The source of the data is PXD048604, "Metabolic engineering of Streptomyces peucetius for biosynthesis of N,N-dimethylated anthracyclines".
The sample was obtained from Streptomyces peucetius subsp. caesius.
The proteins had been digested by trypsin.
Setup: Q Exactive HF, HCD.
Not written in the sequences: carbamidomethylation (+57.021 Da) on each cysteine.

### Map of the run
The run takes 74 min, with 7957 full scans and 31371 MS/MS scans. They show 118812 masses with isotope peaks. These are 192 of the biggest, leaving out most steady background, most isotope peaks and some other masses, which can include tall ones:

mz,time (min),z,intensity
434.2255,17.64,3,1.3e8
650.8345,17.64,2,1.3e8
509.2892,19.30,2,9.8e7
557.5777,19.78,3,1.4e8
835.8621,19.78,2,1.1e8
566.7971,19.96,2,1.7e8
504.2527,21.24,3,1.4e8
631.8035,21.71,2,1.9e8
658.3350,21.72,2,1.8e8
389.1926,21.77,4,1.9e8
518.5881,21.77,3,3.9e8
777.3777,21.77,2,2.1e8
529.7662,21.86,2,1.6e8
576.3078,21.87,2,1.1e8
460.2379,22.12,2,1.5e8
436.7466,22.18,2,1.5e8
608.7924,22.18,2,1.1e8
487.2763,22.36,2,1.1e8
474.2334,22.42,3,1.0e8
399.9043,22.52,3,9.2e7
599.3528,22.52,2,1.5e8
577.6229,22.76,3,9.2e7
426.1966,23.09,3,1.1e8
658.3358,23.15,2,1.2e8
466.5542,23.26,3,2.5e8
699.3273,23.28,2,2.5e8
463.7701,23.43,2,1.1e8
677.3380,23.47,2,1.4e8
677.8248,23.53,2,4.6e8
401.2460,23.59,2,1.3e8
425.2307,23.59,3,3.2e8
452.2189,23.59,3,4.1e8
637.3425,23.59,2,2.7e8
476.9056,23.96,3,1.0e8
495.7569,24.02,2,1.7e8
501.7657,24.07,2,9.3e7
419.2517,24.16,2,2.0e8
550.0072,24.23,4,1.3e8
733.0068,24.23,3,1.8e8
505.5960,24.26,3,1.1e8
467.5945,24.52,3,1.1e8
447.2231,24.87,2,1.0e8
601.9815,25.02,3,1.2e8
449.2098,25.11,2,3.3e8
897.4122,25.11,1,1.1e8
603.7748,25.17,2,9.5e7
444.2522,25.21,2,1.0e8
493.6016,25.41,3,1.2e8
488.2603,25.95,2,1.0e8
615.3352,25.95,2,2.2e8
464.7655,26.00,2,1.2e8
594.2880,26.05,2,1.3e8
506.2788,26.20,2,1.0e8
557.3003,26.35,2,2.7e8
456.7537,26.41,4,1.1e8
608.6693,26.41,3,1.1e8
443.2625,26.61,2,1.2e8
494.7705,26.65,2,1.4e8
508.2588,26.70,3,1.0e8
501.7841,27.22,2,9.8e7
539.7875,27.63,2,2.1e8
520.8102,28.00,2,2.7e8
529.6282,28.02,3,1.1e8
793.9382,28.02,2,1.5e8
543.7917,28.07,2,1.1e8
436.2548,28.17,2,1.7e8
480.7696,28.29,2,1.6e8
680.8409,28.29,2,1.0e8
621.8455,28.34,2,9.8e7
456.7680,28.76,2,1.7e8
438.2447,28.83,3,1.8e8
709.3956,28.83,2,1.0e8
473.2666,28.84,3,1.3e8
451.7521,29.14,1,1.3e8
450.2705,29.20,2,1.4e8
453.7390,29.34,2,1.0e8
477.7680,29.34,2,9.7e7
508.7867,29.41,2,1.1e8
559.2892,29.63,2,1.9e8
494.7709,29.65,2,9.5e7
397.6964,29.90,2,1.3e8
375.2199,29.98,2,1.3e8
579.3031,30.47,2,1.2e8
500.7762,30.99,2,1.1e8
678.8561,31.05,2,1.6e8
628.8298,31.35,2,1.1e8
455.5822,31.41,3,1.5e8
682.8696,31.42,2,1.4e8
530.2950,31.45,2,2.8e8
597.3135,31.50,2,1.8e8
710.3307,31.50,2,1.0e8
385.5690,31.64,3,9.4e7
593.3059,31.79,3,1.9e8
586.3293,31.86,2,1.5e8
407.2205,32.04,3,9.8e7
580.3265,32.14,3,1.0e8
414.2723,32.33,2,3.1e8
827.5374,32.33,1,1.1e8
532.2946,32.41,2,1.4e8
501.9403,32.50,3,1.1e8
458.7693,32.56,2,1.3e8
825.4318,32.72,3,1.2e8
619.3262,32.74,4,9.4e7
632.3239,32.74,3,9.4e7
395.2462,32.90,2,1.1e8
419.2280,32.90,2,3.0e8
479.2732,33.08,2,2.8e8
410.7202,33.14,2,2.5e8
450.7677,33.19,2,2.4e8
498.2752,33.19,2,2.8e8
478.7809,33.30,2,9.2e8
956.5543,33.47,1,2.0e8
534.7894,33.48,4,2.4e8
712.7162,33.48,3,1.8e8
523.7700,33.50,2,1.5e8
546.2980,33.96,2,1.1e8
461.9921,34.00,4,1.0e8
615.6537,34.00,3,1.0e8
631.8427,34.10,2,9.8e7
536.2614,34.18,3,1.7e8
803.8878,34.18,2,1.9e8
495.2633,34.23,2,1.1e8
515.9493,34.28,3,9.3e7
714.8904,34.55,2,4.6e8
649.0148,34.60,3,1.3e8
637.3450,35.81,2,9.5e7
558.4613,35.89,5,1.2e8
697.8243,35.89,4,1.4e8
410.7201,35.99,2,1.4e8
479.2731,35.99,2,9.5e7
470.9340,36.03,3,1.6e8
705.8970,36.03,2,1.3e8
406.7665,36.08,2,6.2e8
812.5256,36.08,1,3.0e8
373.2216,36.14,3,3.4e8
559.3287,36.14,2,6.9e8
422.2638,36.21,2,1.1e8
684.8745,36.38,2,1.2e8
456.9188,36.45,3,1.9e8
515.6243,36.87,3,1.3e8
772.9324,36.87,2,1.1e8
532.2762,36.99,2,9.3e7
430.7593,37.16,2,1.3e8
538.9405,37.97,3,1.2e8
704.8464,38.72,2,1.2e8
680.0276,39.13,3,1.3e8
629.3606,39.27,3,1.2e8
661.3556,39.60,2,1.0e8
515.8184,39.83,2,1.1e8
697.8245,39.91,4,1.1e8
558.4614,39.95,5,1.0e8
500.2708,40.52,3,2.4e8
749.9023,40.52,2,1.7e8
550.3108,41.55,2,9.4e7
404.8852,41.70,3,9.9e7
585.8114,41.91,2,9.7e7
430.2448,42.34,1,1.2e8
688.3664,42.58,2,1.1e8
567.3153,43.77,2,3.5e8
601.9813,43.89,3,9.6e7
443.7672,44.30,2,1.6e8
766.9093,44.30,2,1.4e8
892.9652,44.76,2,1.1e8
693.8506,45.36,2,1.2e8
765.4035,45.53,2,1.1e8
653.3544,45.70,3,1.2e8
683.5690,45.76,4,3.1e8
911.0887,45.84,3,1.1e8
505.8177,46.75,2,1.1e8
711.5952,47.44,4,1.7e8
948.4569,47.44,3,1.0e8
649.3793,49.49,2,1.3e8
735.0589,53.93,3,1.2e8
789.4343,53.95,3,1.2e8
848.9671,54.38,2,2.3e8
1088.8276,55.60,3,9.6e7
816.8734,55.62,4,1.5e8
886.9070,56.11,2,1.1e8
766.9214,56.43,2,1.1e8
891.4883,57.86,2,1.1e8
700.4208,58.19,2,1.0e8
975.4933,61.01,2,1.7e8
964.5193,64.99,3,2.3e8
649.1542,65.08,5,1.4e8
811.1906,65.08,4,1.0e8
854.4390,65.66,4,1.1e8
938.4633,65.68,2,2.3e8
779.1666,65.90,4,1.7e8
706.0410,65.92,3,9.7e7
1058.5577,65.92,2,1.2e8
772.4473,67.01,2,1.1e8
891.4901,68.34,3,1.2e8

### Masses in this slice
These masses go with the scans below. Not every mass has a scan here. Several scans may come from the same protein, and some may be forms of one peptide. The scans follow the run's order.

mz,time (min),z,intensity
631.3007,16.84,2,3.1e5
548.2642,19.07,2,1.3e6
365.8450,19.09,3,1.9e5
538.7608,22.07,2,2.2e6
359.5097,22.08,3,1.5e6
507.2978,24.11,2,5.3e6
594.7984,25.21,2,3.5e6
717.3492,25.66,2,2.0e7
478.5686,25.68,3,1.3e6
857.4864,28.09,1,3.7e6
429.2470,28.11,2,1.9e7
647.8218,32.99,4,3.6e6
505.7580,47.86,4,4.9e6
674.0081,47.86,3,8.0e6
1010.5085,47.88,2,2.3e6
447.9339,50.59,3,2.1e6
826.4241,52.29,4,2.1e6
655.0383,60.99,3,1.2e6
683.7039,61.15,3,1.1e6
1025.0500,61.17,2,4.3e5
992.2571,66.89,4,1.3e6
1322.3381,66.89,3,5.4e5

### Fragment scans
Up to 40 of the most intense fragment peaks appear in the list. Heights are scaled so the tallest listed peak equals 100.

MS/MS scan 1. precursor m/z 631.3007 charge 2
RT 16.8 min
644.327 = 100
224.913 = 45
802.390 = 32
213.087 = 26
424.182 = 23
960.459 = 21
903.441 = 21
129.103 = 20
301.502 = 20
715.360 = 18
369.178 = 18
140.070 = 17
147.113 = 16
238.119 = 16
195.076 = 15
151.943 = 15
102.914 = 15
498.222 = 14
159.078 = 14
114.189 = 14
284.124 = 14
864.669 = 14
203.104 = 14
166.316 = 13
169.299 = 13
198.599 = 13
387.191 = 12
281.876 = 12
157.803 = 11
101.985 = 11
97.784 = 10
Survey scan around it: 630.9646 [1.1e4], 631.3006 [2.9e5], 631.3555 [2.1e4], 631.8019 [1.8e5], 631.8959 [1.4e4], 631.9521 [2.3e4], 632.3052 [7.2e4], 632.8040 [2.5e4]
Ions assigned: [(147.113, "y1"), (644.327, "y6"), (715.360, "y7"), (802.390, "y8"), (903.441, "y9"), (960.459, "y10"), (129.103, "y1-18"), (387.191, "y3-18"), (213.087, "b2-18"), (284.124, "b3-18"), (203.104, "a2"), (159.078, "int(GT)"), (369.178, "int(PAAE)"), (498.222, "int(PAAEE)")]
What it could be:
1. ETAGTSAPAAEEK	0.99

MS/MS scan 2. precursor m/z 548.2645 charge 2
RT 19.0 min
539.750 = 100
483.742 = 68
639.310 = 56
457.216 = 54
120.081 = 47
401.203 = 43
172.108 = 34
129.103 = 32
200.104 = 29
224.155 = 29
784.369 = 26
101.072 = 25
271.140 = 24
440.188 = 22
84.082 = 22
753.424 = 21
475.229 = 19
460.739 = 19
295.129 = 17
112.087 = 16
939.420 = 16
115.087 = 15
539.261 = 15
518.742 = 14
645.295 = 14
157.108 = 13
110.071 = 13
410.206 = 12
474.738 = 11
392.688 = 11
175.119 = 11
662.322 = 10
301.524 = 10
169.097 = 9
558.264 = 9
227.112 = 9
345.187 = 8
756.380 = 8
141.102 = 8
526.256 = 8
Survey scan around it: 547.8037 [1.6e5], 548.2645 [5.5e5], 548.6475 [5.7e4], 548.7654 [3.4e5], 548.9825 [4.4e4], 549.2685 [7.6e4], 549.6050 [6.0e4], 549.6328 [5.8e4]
Ions assigned: [(295.129, "y2"), (639.310, "y5"), (939.420, "y9"), (457.216, "b5"), (558.264, "b6"), (645.295, "b7"), (401.203, "b8^2"), (474.738, "b9^2"), (440.188, "b5-17"), (784.369, "b8-17"), (392.688, "b8-17^2"), (539.261, "prec-18^2"), (539.750, "prec-17^2"), (345.187, "int(TSR)"), (112.087, "imm(R-17)"), (120.081, "imm(F)")]
What it could be:
1. RGAGDTSRFE	0.99

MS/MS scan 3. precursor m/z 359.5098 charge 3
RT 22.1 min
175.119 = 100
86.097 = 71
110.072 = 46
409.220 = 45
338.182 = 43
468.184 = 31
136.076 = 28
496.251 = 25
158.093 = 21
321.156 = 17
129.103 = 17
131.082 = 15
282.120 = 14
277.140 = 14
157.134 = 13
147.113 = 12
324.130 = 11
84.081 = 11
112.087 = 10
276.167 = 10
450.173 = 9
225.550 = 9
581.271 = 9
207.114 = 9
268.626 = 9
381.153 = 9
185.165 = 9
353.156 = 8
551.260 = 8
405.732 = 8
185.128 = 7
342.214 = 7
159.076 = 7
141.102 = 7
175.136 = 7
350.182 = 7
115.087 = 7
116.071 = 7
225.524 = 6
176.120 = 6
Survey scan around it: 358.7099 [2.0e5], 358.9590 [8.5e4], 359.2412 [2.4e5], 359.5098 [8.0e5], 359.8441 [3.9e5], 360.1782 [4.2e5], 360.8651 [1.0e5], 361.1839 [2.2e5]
Ions assigned: [(175.119, "y1"), (338.182, "y2"), (409.220, "y3"), (496.251, "y4"), (282.120, "b3"), (353.156, "b4"), (468.184, "b5"), (581.271, "b6"), (158.093, "y1-17"), (321.156, "y2-17"), (450.173, "b5-18"), (131.082, "int(SA-28)"), (159.076, "int(SA)"), (324.130, "int(HAD)"), (381.153, "int(GHAD)"), (86.097, "imm(L/I)"), (110.072, "imm(H)"), (112.087, "imm(R-17)"), (136.076, "imm(Y)"), (176.120, "y1 13C")]
What it could be:
1. SGHADLSAYR	0.99

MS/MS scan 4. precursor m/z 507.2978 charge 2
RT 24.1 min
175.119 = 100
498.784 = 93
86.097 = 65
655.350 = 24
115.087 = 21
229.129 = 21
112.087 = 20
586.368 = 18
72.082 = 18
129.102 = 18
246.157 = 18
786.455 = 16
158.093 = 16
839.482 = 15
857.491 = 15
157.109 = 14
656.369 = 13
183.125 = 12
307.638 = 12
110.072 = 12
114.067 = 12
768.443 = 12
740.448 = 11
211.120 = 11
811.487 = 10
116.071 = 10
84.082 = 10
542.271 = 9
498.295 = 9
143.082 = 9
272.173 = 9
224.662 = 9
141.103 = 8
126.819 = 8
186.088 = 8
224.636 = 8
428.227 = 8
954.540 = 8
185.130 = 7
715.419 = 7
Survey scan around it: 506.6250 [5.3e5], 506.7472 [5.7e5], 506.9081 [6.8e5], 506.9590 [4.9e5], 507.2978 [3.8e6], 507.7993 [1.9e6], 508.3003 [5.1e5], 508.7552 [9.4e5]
Ions assigned: [(175.119, "y1"), (246.157, "y2"), (586.368, "y6"), (715.419, "y7"), (786.455, "y8"), (857.491, "y9"), (428.227, "b4"), (542.271, "b6"), (655.350, "b7"), (768.443, "b8"), (839.482, "b9"), (157.109, "y1-18"), (158.093, "y1-17"), (229.129, "y2-17"), (211.120, "b2-17"), (740.448, "a8"), (811.487, "a9"), (498.295, "prec-18^2"), (498.784, "prec-17^2"), (115.087, "int(AA-28)"), (143.082, "int(AA)"), (185.130, "int(LA)"), (86.097, "imm(L/I)"), (112.087, "imm(R-17)")]
What it could be:
1. RAAEGGLLAR	0.99
Protein: Phosphoenolpyruvate carboxylase (ppc, A0ABY6I6E5)

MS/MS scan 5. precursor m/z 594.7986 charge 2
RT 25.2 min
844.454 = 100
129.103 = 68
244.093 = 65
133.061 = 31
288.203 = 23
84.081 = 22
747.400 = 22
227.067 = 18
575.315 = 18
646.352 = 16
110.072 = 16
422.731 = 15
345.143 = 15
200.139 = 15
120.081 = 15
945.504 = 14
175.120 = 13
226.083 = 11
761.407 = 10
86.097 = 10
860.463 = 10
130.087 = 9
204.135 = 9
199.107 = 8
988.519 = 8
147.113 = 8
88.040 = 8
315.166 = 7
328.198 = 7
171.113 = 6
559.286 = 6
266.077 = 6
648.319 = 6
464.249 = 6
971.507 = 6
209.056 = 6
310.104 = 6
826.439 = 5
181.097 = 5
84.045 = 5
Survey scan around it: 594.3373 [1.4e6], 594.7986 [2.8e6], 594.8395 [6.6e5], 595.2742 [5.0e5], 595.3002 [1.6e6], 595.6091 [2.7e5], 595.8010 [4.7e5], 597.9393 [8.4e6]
Ions assigned: [(175.120, "y1"), (288.203, "y2"), (575.315, "y5"), (646.352, "y6"), (747.400, "y7"), (844.454, "y8"), (422.731, "y8^2"), (945.504, "y9"), (244.093, "b2"), (345.143, "b3"), (315.166, "y6-17^2"), (826.439, "y8-18"), (464.249, "y9-18^2"), (226.083, "b2-18"), (227.067, "b2-17"), (88.040, "a1"), (171.113, "int(TP-28)"), (181.097, "int(TP-18)"), (199.107, "int(TP)"), (84.045, "imm(E-18)"), (86.097, "imm(L/I)")]
What it could be:
1. DQTPTASAELR	0.99
Protein: Phosphoenolpyruvate carboxylase (ppc, A0ABY6I6E5)

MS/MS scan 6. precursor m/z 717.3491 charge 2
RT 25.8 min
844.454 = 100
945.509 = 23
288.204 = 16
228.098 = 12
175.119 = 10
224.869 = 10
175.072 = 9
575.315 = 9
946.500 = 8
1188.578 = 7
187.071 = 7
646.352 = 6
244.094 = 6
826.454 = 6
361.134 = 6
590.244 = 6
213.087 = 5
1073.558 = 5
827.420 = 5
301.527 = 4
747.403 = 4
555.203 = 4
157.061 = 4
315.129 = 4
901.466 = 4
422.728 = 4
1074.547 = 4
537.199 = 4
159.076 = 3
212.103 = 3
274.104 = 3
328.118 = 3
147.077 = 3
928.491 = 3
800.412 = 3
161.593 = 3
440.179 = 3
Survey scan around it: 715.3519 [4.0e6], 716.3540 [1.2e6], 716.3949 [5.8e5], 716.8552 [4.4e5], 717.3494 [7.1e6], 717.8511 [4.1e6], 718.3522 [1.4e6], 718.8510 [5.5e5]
Against scan 5, this peptide measures about 245.10 Da heavier. The peaks in common include scan 5's y1, y2, y5, y6, y7, y8, y8^2 and y9. Moved by the same mass: that scan's b3 to 590.244 (b6 here).
Ions assigned: [(175.119, "y1"), (288.204, "y2"), (575.315, "y5"), (646.352, "y6"), (747.403, "y7"), (844.454, "y8"), (422.728, "y8^2"), (945.509, "y9"), (1073.558, "y10"), (1188.578, "y11"), (175.072, "b2"), (361.134, "b4"), (590.244, "b6"), (826.454, "y8-18"), (827.420, "y8-17"), (157.061, "b2-18"), (228.098, "b3-18"), (147.077, "a2"), (159.076, "int(SA)"), (187.071, "int(AD)"), (244.094, "int(DQ)"), (274.104, "int(SAD)"), (315.129, "int(ADQ)")]
What it could be:
1. SSADQTPTASAELR	0.99
Protein: Phosphoenolpyruvate carboxylase (ppc, A0ABY6I6E5)

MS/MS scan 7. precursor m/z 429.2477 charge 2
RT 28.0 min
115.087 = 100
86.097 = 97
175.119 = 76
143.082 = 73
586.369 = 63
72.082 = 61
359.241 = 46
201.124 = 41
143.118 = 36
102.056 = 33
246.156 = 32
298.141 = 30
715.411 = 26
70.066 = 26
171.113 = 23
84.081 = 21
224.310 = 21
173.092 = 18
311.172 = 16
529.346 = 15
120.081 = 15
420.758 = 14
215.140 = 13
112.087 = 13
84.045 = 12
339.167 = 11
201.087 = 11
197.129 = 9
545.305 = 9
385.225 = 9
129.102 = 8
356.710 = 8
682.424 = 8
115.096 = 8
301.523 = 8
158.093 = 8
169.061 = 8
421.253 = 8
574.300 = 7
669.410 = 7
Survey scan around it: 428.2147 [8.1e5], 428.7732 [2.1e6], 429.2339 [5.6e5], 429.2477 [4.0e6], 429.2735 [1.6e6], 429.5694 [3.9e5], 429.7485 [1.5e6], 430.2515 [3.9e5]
Relative to scan 4, the neutral mass is about 156.10 Da lighter. The peaks in common include scan 4's y1, y2, y6 and y7.
Ions assigned: [(175.119, "y1"), (246.156, "y2"), (359.241, "y3"), (529.346, "y5"), (586.369, "y6"), (715.411, "y7"), (143.082, "b2"), (158.093, "y1-17"), (115.087, "a2"), (143.118, "int(GL-28)"), (171.113, "int(GL)"), (173.092, "int(AE-28)"), (201.087, "int(AE)"), (84.045, "imm(E-18)"), (86.097, "imm(L/I)"), (102.056, "imm(E)"), (112.087, "imm(R-17)")]
What it could be:
1. AAEGGLLAR	0.99
Protein: Phosphoenolpyruvate carboxylase (ppc, A0ABY6I6E5)

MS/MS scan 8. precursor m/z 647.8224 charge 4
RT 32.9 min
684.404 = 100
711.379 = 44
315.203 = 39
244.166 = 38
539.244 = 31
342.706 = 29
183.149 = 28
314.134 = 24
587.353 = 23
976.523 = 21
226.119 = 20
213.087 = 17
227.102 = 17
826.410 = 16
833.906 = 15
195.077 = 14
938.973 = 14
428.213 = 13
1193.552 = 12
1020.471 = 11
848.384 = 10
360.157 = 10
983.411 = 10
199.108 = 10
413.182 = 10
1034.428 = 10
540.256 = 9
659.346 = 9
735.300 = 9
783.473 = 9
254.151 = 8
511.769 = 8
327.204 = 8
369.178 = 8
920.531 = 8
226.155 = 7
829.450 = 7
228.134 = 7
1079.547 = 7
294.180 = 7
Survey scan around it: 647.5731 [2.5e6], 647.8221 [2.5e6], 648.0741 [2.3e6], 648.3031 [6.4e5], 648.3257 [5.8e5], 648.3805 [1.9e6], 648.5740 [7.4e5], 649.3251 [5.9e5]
Ions assigned: [(587.353, "y5"), (294.180, "y5^2"), (684.404, "y6"), (342.706, "y6^2"), (783.473, "y7"), (920.531, "y8"), (833.906, "y15^2"), (938.973, "y17^2"), (314.134, "int(PES)"), (539.244, "int(PESPQ)")]
What it could be:
1. TAPESPQPIADDDDKSHVPPLTTR with an M+1 precursor	0.90

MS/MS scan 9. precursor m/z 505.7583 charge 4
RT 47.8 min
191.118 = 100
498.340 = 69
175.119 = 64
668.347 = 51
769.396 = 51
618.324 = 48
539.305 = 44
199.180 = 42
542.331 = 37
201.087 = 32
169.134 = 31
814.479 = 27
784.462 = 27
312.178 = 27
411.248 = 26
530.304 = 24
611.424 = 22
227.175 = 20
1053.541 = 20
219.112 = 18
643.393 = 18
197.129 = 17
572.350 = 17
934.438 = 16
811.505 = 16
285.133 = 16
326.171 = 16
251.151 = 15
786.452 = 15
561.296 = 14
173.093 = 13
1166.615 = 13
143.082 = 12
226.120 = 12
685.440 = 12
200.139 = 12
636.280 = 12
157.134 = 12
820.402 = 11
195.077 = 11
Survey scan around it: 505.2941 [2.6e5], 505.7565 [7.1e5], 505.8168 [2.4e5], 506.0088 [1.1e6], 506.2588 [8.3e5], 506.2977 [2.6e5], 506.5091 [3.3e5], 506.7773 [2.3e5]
Ions assigned: [(175.119, "y1"), (312.178, "y2"), (411.248, "y3"), (539.305, "y4"), (668.347, "y5"), (769.396, "y6"), (1053.541, "y9"), (219.112, "b2"), (191.118, "a2")]
What it could be:
1. AFSTYFHLANVTEQVHR	0.99
Protein: Phosphoenolpyruvate carboxylase (ppc, A0ABY6I6E5)

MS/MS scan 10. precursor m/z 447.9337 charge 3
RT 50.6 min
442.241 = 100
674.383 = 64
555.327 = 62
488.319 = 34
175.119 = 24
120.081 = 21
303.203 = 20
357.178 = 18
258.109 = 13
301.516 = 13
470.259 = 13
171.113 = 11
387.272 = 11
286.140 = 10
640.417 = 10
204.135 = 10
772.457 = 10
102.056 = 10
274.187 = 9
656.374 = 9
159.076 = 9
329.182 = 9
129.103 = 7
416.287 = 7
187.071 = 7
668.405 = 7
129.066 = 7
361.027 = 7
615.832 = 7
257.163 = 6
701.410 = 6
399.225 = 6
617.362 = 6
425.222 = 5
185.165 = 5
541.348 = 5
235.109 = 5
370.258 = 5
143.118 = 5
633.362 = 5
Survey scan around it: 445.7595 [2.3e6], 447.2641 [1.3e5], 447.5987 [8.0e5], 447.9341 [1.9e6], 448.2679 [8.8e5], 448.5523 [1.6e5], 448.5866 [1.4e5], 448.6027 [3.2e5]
Ions assigned: [(175.119, "y1"), (274.187, "y2"), (387.272, "y3"), (488.319, "y4"), (617.362, "y5"), (674.383, "y6"), (442.241, "b4"), (555.327, "b5"), (668.405, "b6"), (257.163, "y2-17"), (656.374, "y6-18"), (329.182, "y6-17^2"), (640.417, "a6"), (143.118, "int(LG-28)"), (159.076, "int(GE-28)"), (171.113, "int(LG)"), (187.071, "int(GE)"), (286.140, "int(LGD)"), (399.225, "int(LGDL)"), (102.056, "imm(E)")]
What it could be:
1. RLGDLLGETLVR	0.99
Protein: Phosphoenolpyruvate carboxylase (ppc, A0ABY6I6E5)

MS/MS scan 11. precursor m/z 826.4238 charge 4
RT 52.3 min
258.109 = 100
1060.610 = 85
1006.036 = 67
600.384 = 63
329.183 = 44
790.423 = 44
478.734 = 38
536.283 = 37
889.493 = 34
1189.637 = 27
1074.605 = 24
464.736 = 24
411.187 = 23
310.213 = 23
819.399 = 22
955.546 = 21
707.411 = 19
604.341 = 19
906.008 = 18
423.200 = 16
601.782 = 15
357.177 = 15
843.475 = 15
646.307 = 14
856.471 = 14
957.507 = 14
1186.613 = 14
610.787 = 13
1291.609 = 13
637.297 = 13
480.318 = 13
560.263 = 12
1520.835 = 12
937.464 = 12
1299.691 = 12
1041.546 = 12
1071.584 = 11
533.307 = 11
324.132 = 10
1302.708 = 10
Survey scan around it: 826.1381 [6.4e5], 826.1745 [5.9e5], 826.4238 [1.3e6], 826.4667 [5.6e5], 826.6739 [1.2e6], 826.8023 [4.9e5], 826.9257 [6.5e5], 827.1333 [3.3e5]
Ions assigned: [(533.307, "y5"), (604.341, "y6"), (790.423, "y7"), (889.493, "y8"), (1074.605, "y10"), (1189.637, "y11"), (1302.708, "y12"), (957.507, "y18^2"), (1006.036, "y19^2"), (1041.546, "y20^2"), (324.132, "b3"), (423.200, "b4"), (536.283, "b5"), (819.399, "b8"), (478.734, "b9^2"), (560.263, "b10^2"), (610.787, "b11^2"), (1291.609, "b12"), (646.307, "b12^2"), (601.782, "b11-18^2"), (637.297, "b12-18^2"), (310.213, "int(VLP)"), (357.177, "int(ALDG)"), (411.187, "int(PPTD)")]
What it could be:
1. HADVLPEGHYTAPPTDLNALDGKVWAATVSR with an M+1 precursor	0.99

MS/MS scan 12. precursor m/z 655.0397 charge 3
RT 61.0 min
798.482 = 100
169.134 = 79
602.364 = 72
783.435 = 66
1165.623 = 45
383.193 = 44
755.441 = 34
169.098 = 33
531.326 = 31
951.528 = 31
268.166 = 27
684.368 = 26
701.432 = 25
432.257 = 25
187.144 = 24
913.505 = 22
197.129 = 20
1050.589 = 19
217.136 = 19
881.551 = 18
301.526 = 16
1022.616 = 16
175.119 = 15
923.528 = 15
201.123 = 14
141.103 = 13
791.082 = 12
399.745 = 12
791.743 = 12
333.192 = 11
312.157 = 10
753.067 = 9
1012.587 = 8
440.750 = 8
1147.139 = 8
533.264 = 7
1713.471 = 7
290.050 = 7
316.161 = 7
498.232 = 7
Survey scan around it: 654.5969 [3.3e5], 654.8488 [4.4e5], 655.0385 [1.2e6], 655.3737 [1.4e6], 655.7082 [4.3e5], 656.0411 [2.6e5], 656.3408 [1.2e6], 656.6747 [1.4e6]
Ions assigned: [(175.119, "y1"), (333.192, "y3"), (432.257, "y4"), (531.326, "y5"), (602.364, "y6"), (701.432, "y7"), (798.482, "y8"), (399.745, "y8^2"), (913.505, "y9"), (1012.587, "y10"), (684.368, "b6"), (783.435, "b7"), (440.750, "b8^2"), (951.528, "b9"), (1050.589, "b10"), (1165.623, "b11"), (316.161, "y3-17"), (201.123, "a2"), (755.441, "a7"), (923.528, "a9"), (141.103, "int(PA-28)"), (169.098, "int(PA)"), (169.134, "int(VP-28)"), (197.129, "int(VP)"), (268.166, "int(AVP)"), (312.157, "int(VDP)"), (383.193, "int(PAVD)")]
What it could be:
1. DLDRLAVPAVDPVAVVTGR	0.99

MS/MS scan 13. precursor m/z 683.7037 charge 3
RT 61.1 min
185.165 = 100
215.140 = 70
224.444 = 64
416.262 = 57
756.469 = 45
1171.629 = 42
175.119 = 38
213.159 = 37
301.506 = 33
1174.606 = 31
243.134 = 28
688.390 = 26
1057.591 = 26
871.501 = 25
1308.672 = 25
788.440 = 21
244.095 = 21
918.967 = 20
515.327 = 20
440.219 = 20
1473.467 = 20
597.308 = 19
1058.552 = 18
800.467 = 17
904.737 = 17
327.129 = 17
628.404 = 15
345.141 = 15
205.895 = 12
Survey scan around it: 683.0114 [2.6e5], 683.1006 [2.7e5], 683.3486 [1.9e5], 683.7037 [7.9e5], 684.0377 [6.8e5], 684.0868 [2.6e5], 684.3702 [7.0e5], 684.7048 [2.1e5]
Ions assigned: [(175.119, "y1"), (416.262, "y4"), (515.327, "y5"), (628.404, "y6"), (756.469, "y7"), (871.501, "y8"), (1057.591, "y9"), (1171.629, "y10"), (1308.672, "y11"), (918.967, "y16^2"), (213.159, "b2"), (185.165, "a2"), (215.140, "int(TL)"), (327.129, "int(DQT-18)"), (345.141, "int(DQT)")]
What it could be:
1. VIDQTLAHNWDQLVGLAR	0.99

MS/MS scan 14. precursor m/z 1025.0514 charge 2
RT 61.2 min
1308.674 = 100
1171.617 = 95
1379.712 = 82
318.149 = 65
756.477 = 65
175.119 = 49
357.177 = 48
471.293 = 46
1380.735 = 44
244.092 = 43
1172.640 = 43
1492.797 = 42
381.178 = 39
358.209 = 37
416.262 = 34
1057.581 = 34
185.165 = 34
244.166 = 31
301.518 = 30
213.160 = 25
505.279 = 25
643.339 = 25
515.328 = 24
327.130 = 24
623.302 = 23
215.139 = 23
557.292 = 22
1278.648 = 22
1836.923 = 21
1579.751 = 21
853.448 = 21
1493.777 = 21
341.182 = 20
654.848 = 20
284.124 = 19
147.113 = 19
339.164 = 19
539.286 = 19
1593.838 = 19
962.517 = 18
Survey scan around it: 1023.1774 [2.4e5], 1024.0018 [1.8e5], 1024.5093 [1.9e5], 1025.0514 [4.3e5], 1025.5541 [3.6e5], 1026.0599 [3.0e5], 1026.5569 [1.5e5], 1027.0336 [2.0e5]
Same neutral mass as scan 13, in a different charge state and at about the same time. Recurring here: that scan's b2, y1, y4, y5, y7, y9, y10 and y11.
Ions assigned: [(175.119, "y1"), (416.262, "y4"), (515.328, "y5"), (756.477, "y7"), (1057.581, "y9"), (1171.617, "y10"), (1308.674, "y11"), (654.848, "y11^2"), (1379.712, "y12"), (1492.797, "y13"), (1593.838, "y14"), (1836.923, "y16"), (213.160, "b2"), (557.292, "b5"), (539.286, "b5-18"), (185.165, "a2"), (215.139, "int(TL)"), (244.092, "int(DQ)"), (357.177, "int(IDQ)")]
What it could be:
1. VIDQTLAHNWDQLVGLAR	0.99

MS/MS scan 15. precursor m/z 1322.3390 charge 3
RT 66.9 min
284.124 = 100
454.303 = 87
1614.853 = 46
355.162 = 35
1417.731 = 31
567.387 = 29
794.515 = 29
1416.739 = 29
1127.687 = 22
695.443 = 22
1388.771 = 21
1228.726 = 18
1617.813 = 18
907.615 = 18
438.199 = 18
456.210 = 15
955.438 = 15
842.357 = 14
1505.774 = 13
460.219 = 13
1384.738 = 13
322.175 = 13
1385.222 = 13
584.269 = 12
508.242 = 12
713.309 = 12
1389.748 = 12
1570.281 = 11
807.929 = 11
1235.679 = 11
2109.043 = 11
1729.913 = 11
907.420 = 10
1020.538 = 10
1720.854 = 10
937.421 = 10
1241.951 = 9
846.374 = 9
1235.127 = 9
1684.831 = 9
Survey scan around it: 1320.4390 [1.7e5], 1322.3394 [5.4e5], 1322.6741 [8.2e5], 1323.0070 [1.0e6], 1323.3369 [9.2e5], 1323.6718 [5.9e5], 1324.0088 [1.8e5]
Ions assigned: [(454.303, "y4"), (567.387, "y5"), (695.443, "y6"), (794.515, "y7"), (907.615, "y8"), (1127.687, "y10"), (1228.726, "y11"), (1388.771, "y12"), (1614.853, "y14"), (807.929, "y14^2"), (1235.127, "y21^2"), (1384.738, "y24^2"), (1505.774, "y26^2"), (1570.281, "y27^2"), (1684.831, "y29^2"), (955.438, "b9"), (322.175, "b3-18"), (508.242, "b5-18"), (937.421, "b9-18"), (284.124, "int(PAD)"), (355.162, "int(PADA)"), (456.210, "int(PADAT)"), (584.269, "int(PADATQ)")]
What it could be:
1. ELPADATQEEIEAVVRELNENPECTGYIVQLPLPK	0.90

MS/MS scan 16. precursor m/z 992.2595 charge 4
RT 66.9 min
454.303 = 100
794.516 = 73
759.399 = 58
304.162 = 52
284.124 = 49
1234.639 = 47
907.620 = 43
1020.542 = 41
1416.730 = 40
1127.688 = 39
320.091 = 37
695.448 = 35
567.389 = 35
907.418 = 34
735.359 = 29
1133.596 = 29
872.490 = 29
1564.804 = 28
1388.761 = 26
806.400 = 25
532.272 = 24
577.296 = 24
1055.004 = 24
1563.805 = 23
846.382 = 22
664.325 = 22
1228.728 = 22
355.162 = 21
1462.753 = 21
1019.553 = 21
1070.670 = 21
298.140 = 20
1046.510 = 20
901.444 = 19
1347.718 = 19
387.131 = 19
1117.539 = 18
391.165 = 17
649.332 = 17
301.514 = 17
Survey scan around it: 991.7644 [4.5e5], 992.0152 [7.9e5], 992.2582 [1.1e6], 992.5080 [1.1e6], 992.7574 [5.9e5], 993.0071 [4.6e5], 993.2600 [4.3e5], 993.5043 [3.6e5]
Ions assigned: [(454.303, "y4"), (567.389, "y5"), (695.448, "y6"), (794.516, "y7"), (1070.670, "y9"), (1127.688, "y10"), (1228.728, "y11"), (1388.761, "y12"), (759.399, "y13^2"), (284.124, "int(PAD)"), (355.162, "int(PADA)")]
What it could be:
1. ELPADATQEEIEAVVRELNENPECTGYIVQLPLPK with an M+1 precursor	0.85
2. none of these	0.15

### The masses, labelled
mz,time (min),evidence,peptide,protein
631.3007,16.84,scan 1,ETAGTSAPAAEEK,-
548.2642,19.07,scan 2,RGAGDTSRFE,-
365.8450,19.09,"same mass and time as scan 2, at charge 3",RGAGDTSRFE,-
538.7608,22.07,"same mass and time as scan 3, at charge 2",SGHADLSAYR,-
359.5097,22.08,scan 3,SGHADLSAYR,-
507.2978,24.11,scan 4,RAAEGGLLAR,ppc
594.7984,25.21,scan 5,DQTPTASAELR,ppc
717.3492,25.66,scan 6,SSADQTPTASAELR,ppc
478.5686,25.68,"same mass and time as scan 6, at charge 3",SSADQTPTASAELR,ppc
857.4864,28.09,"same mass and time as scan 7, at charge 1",AAEGGLLAR,ppc
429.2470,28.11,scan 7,AAEGGLLAR,ppc
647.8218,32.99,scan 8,TAPESPQPIADDDDKSHVPPLTTR with an M+1 precursor,-
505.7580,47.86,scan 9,AFSTYFHLANVTEQVHR,ppc
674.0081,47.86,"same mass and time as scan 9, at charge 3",AFSTYFHLANVTEQVHR,ppc
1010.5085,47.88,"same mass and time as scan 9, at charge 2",AFSTYFHLANVTEQVHR,ppc
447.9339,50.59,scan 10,RLGDLLGETLVR,ppc
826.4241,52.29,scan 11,HADVLPEGHYTAPPTDLNALDGKVWAATVSR with an M+1 precursor,-
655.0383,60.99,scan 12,DLDRLAVPAVDPVAVVTGR,-
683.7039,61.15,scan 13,VIDQTLAHNWDQLVGLAR,-
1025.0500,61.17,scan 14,VIDQTLAHNWDQLVGLAR,-
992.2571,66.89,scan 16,ELPADATQEEIEAVVRELNENPECTGYIVQLPLPK with an M+1 precursor,-
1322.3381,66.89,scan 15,ELPADATQEEIEAVVRELNENPECTGYIVQLPLPK,-

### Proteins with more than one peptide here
- Scans 4, 5, 6, 7, 9 and 10: 6 peptides of Phosphoenolpyruvate carboxylase (ppc, A0ABY6I6E5). These scans cover residues 2-15, 20-31, 73-89 and 97-106 of its 909 residues.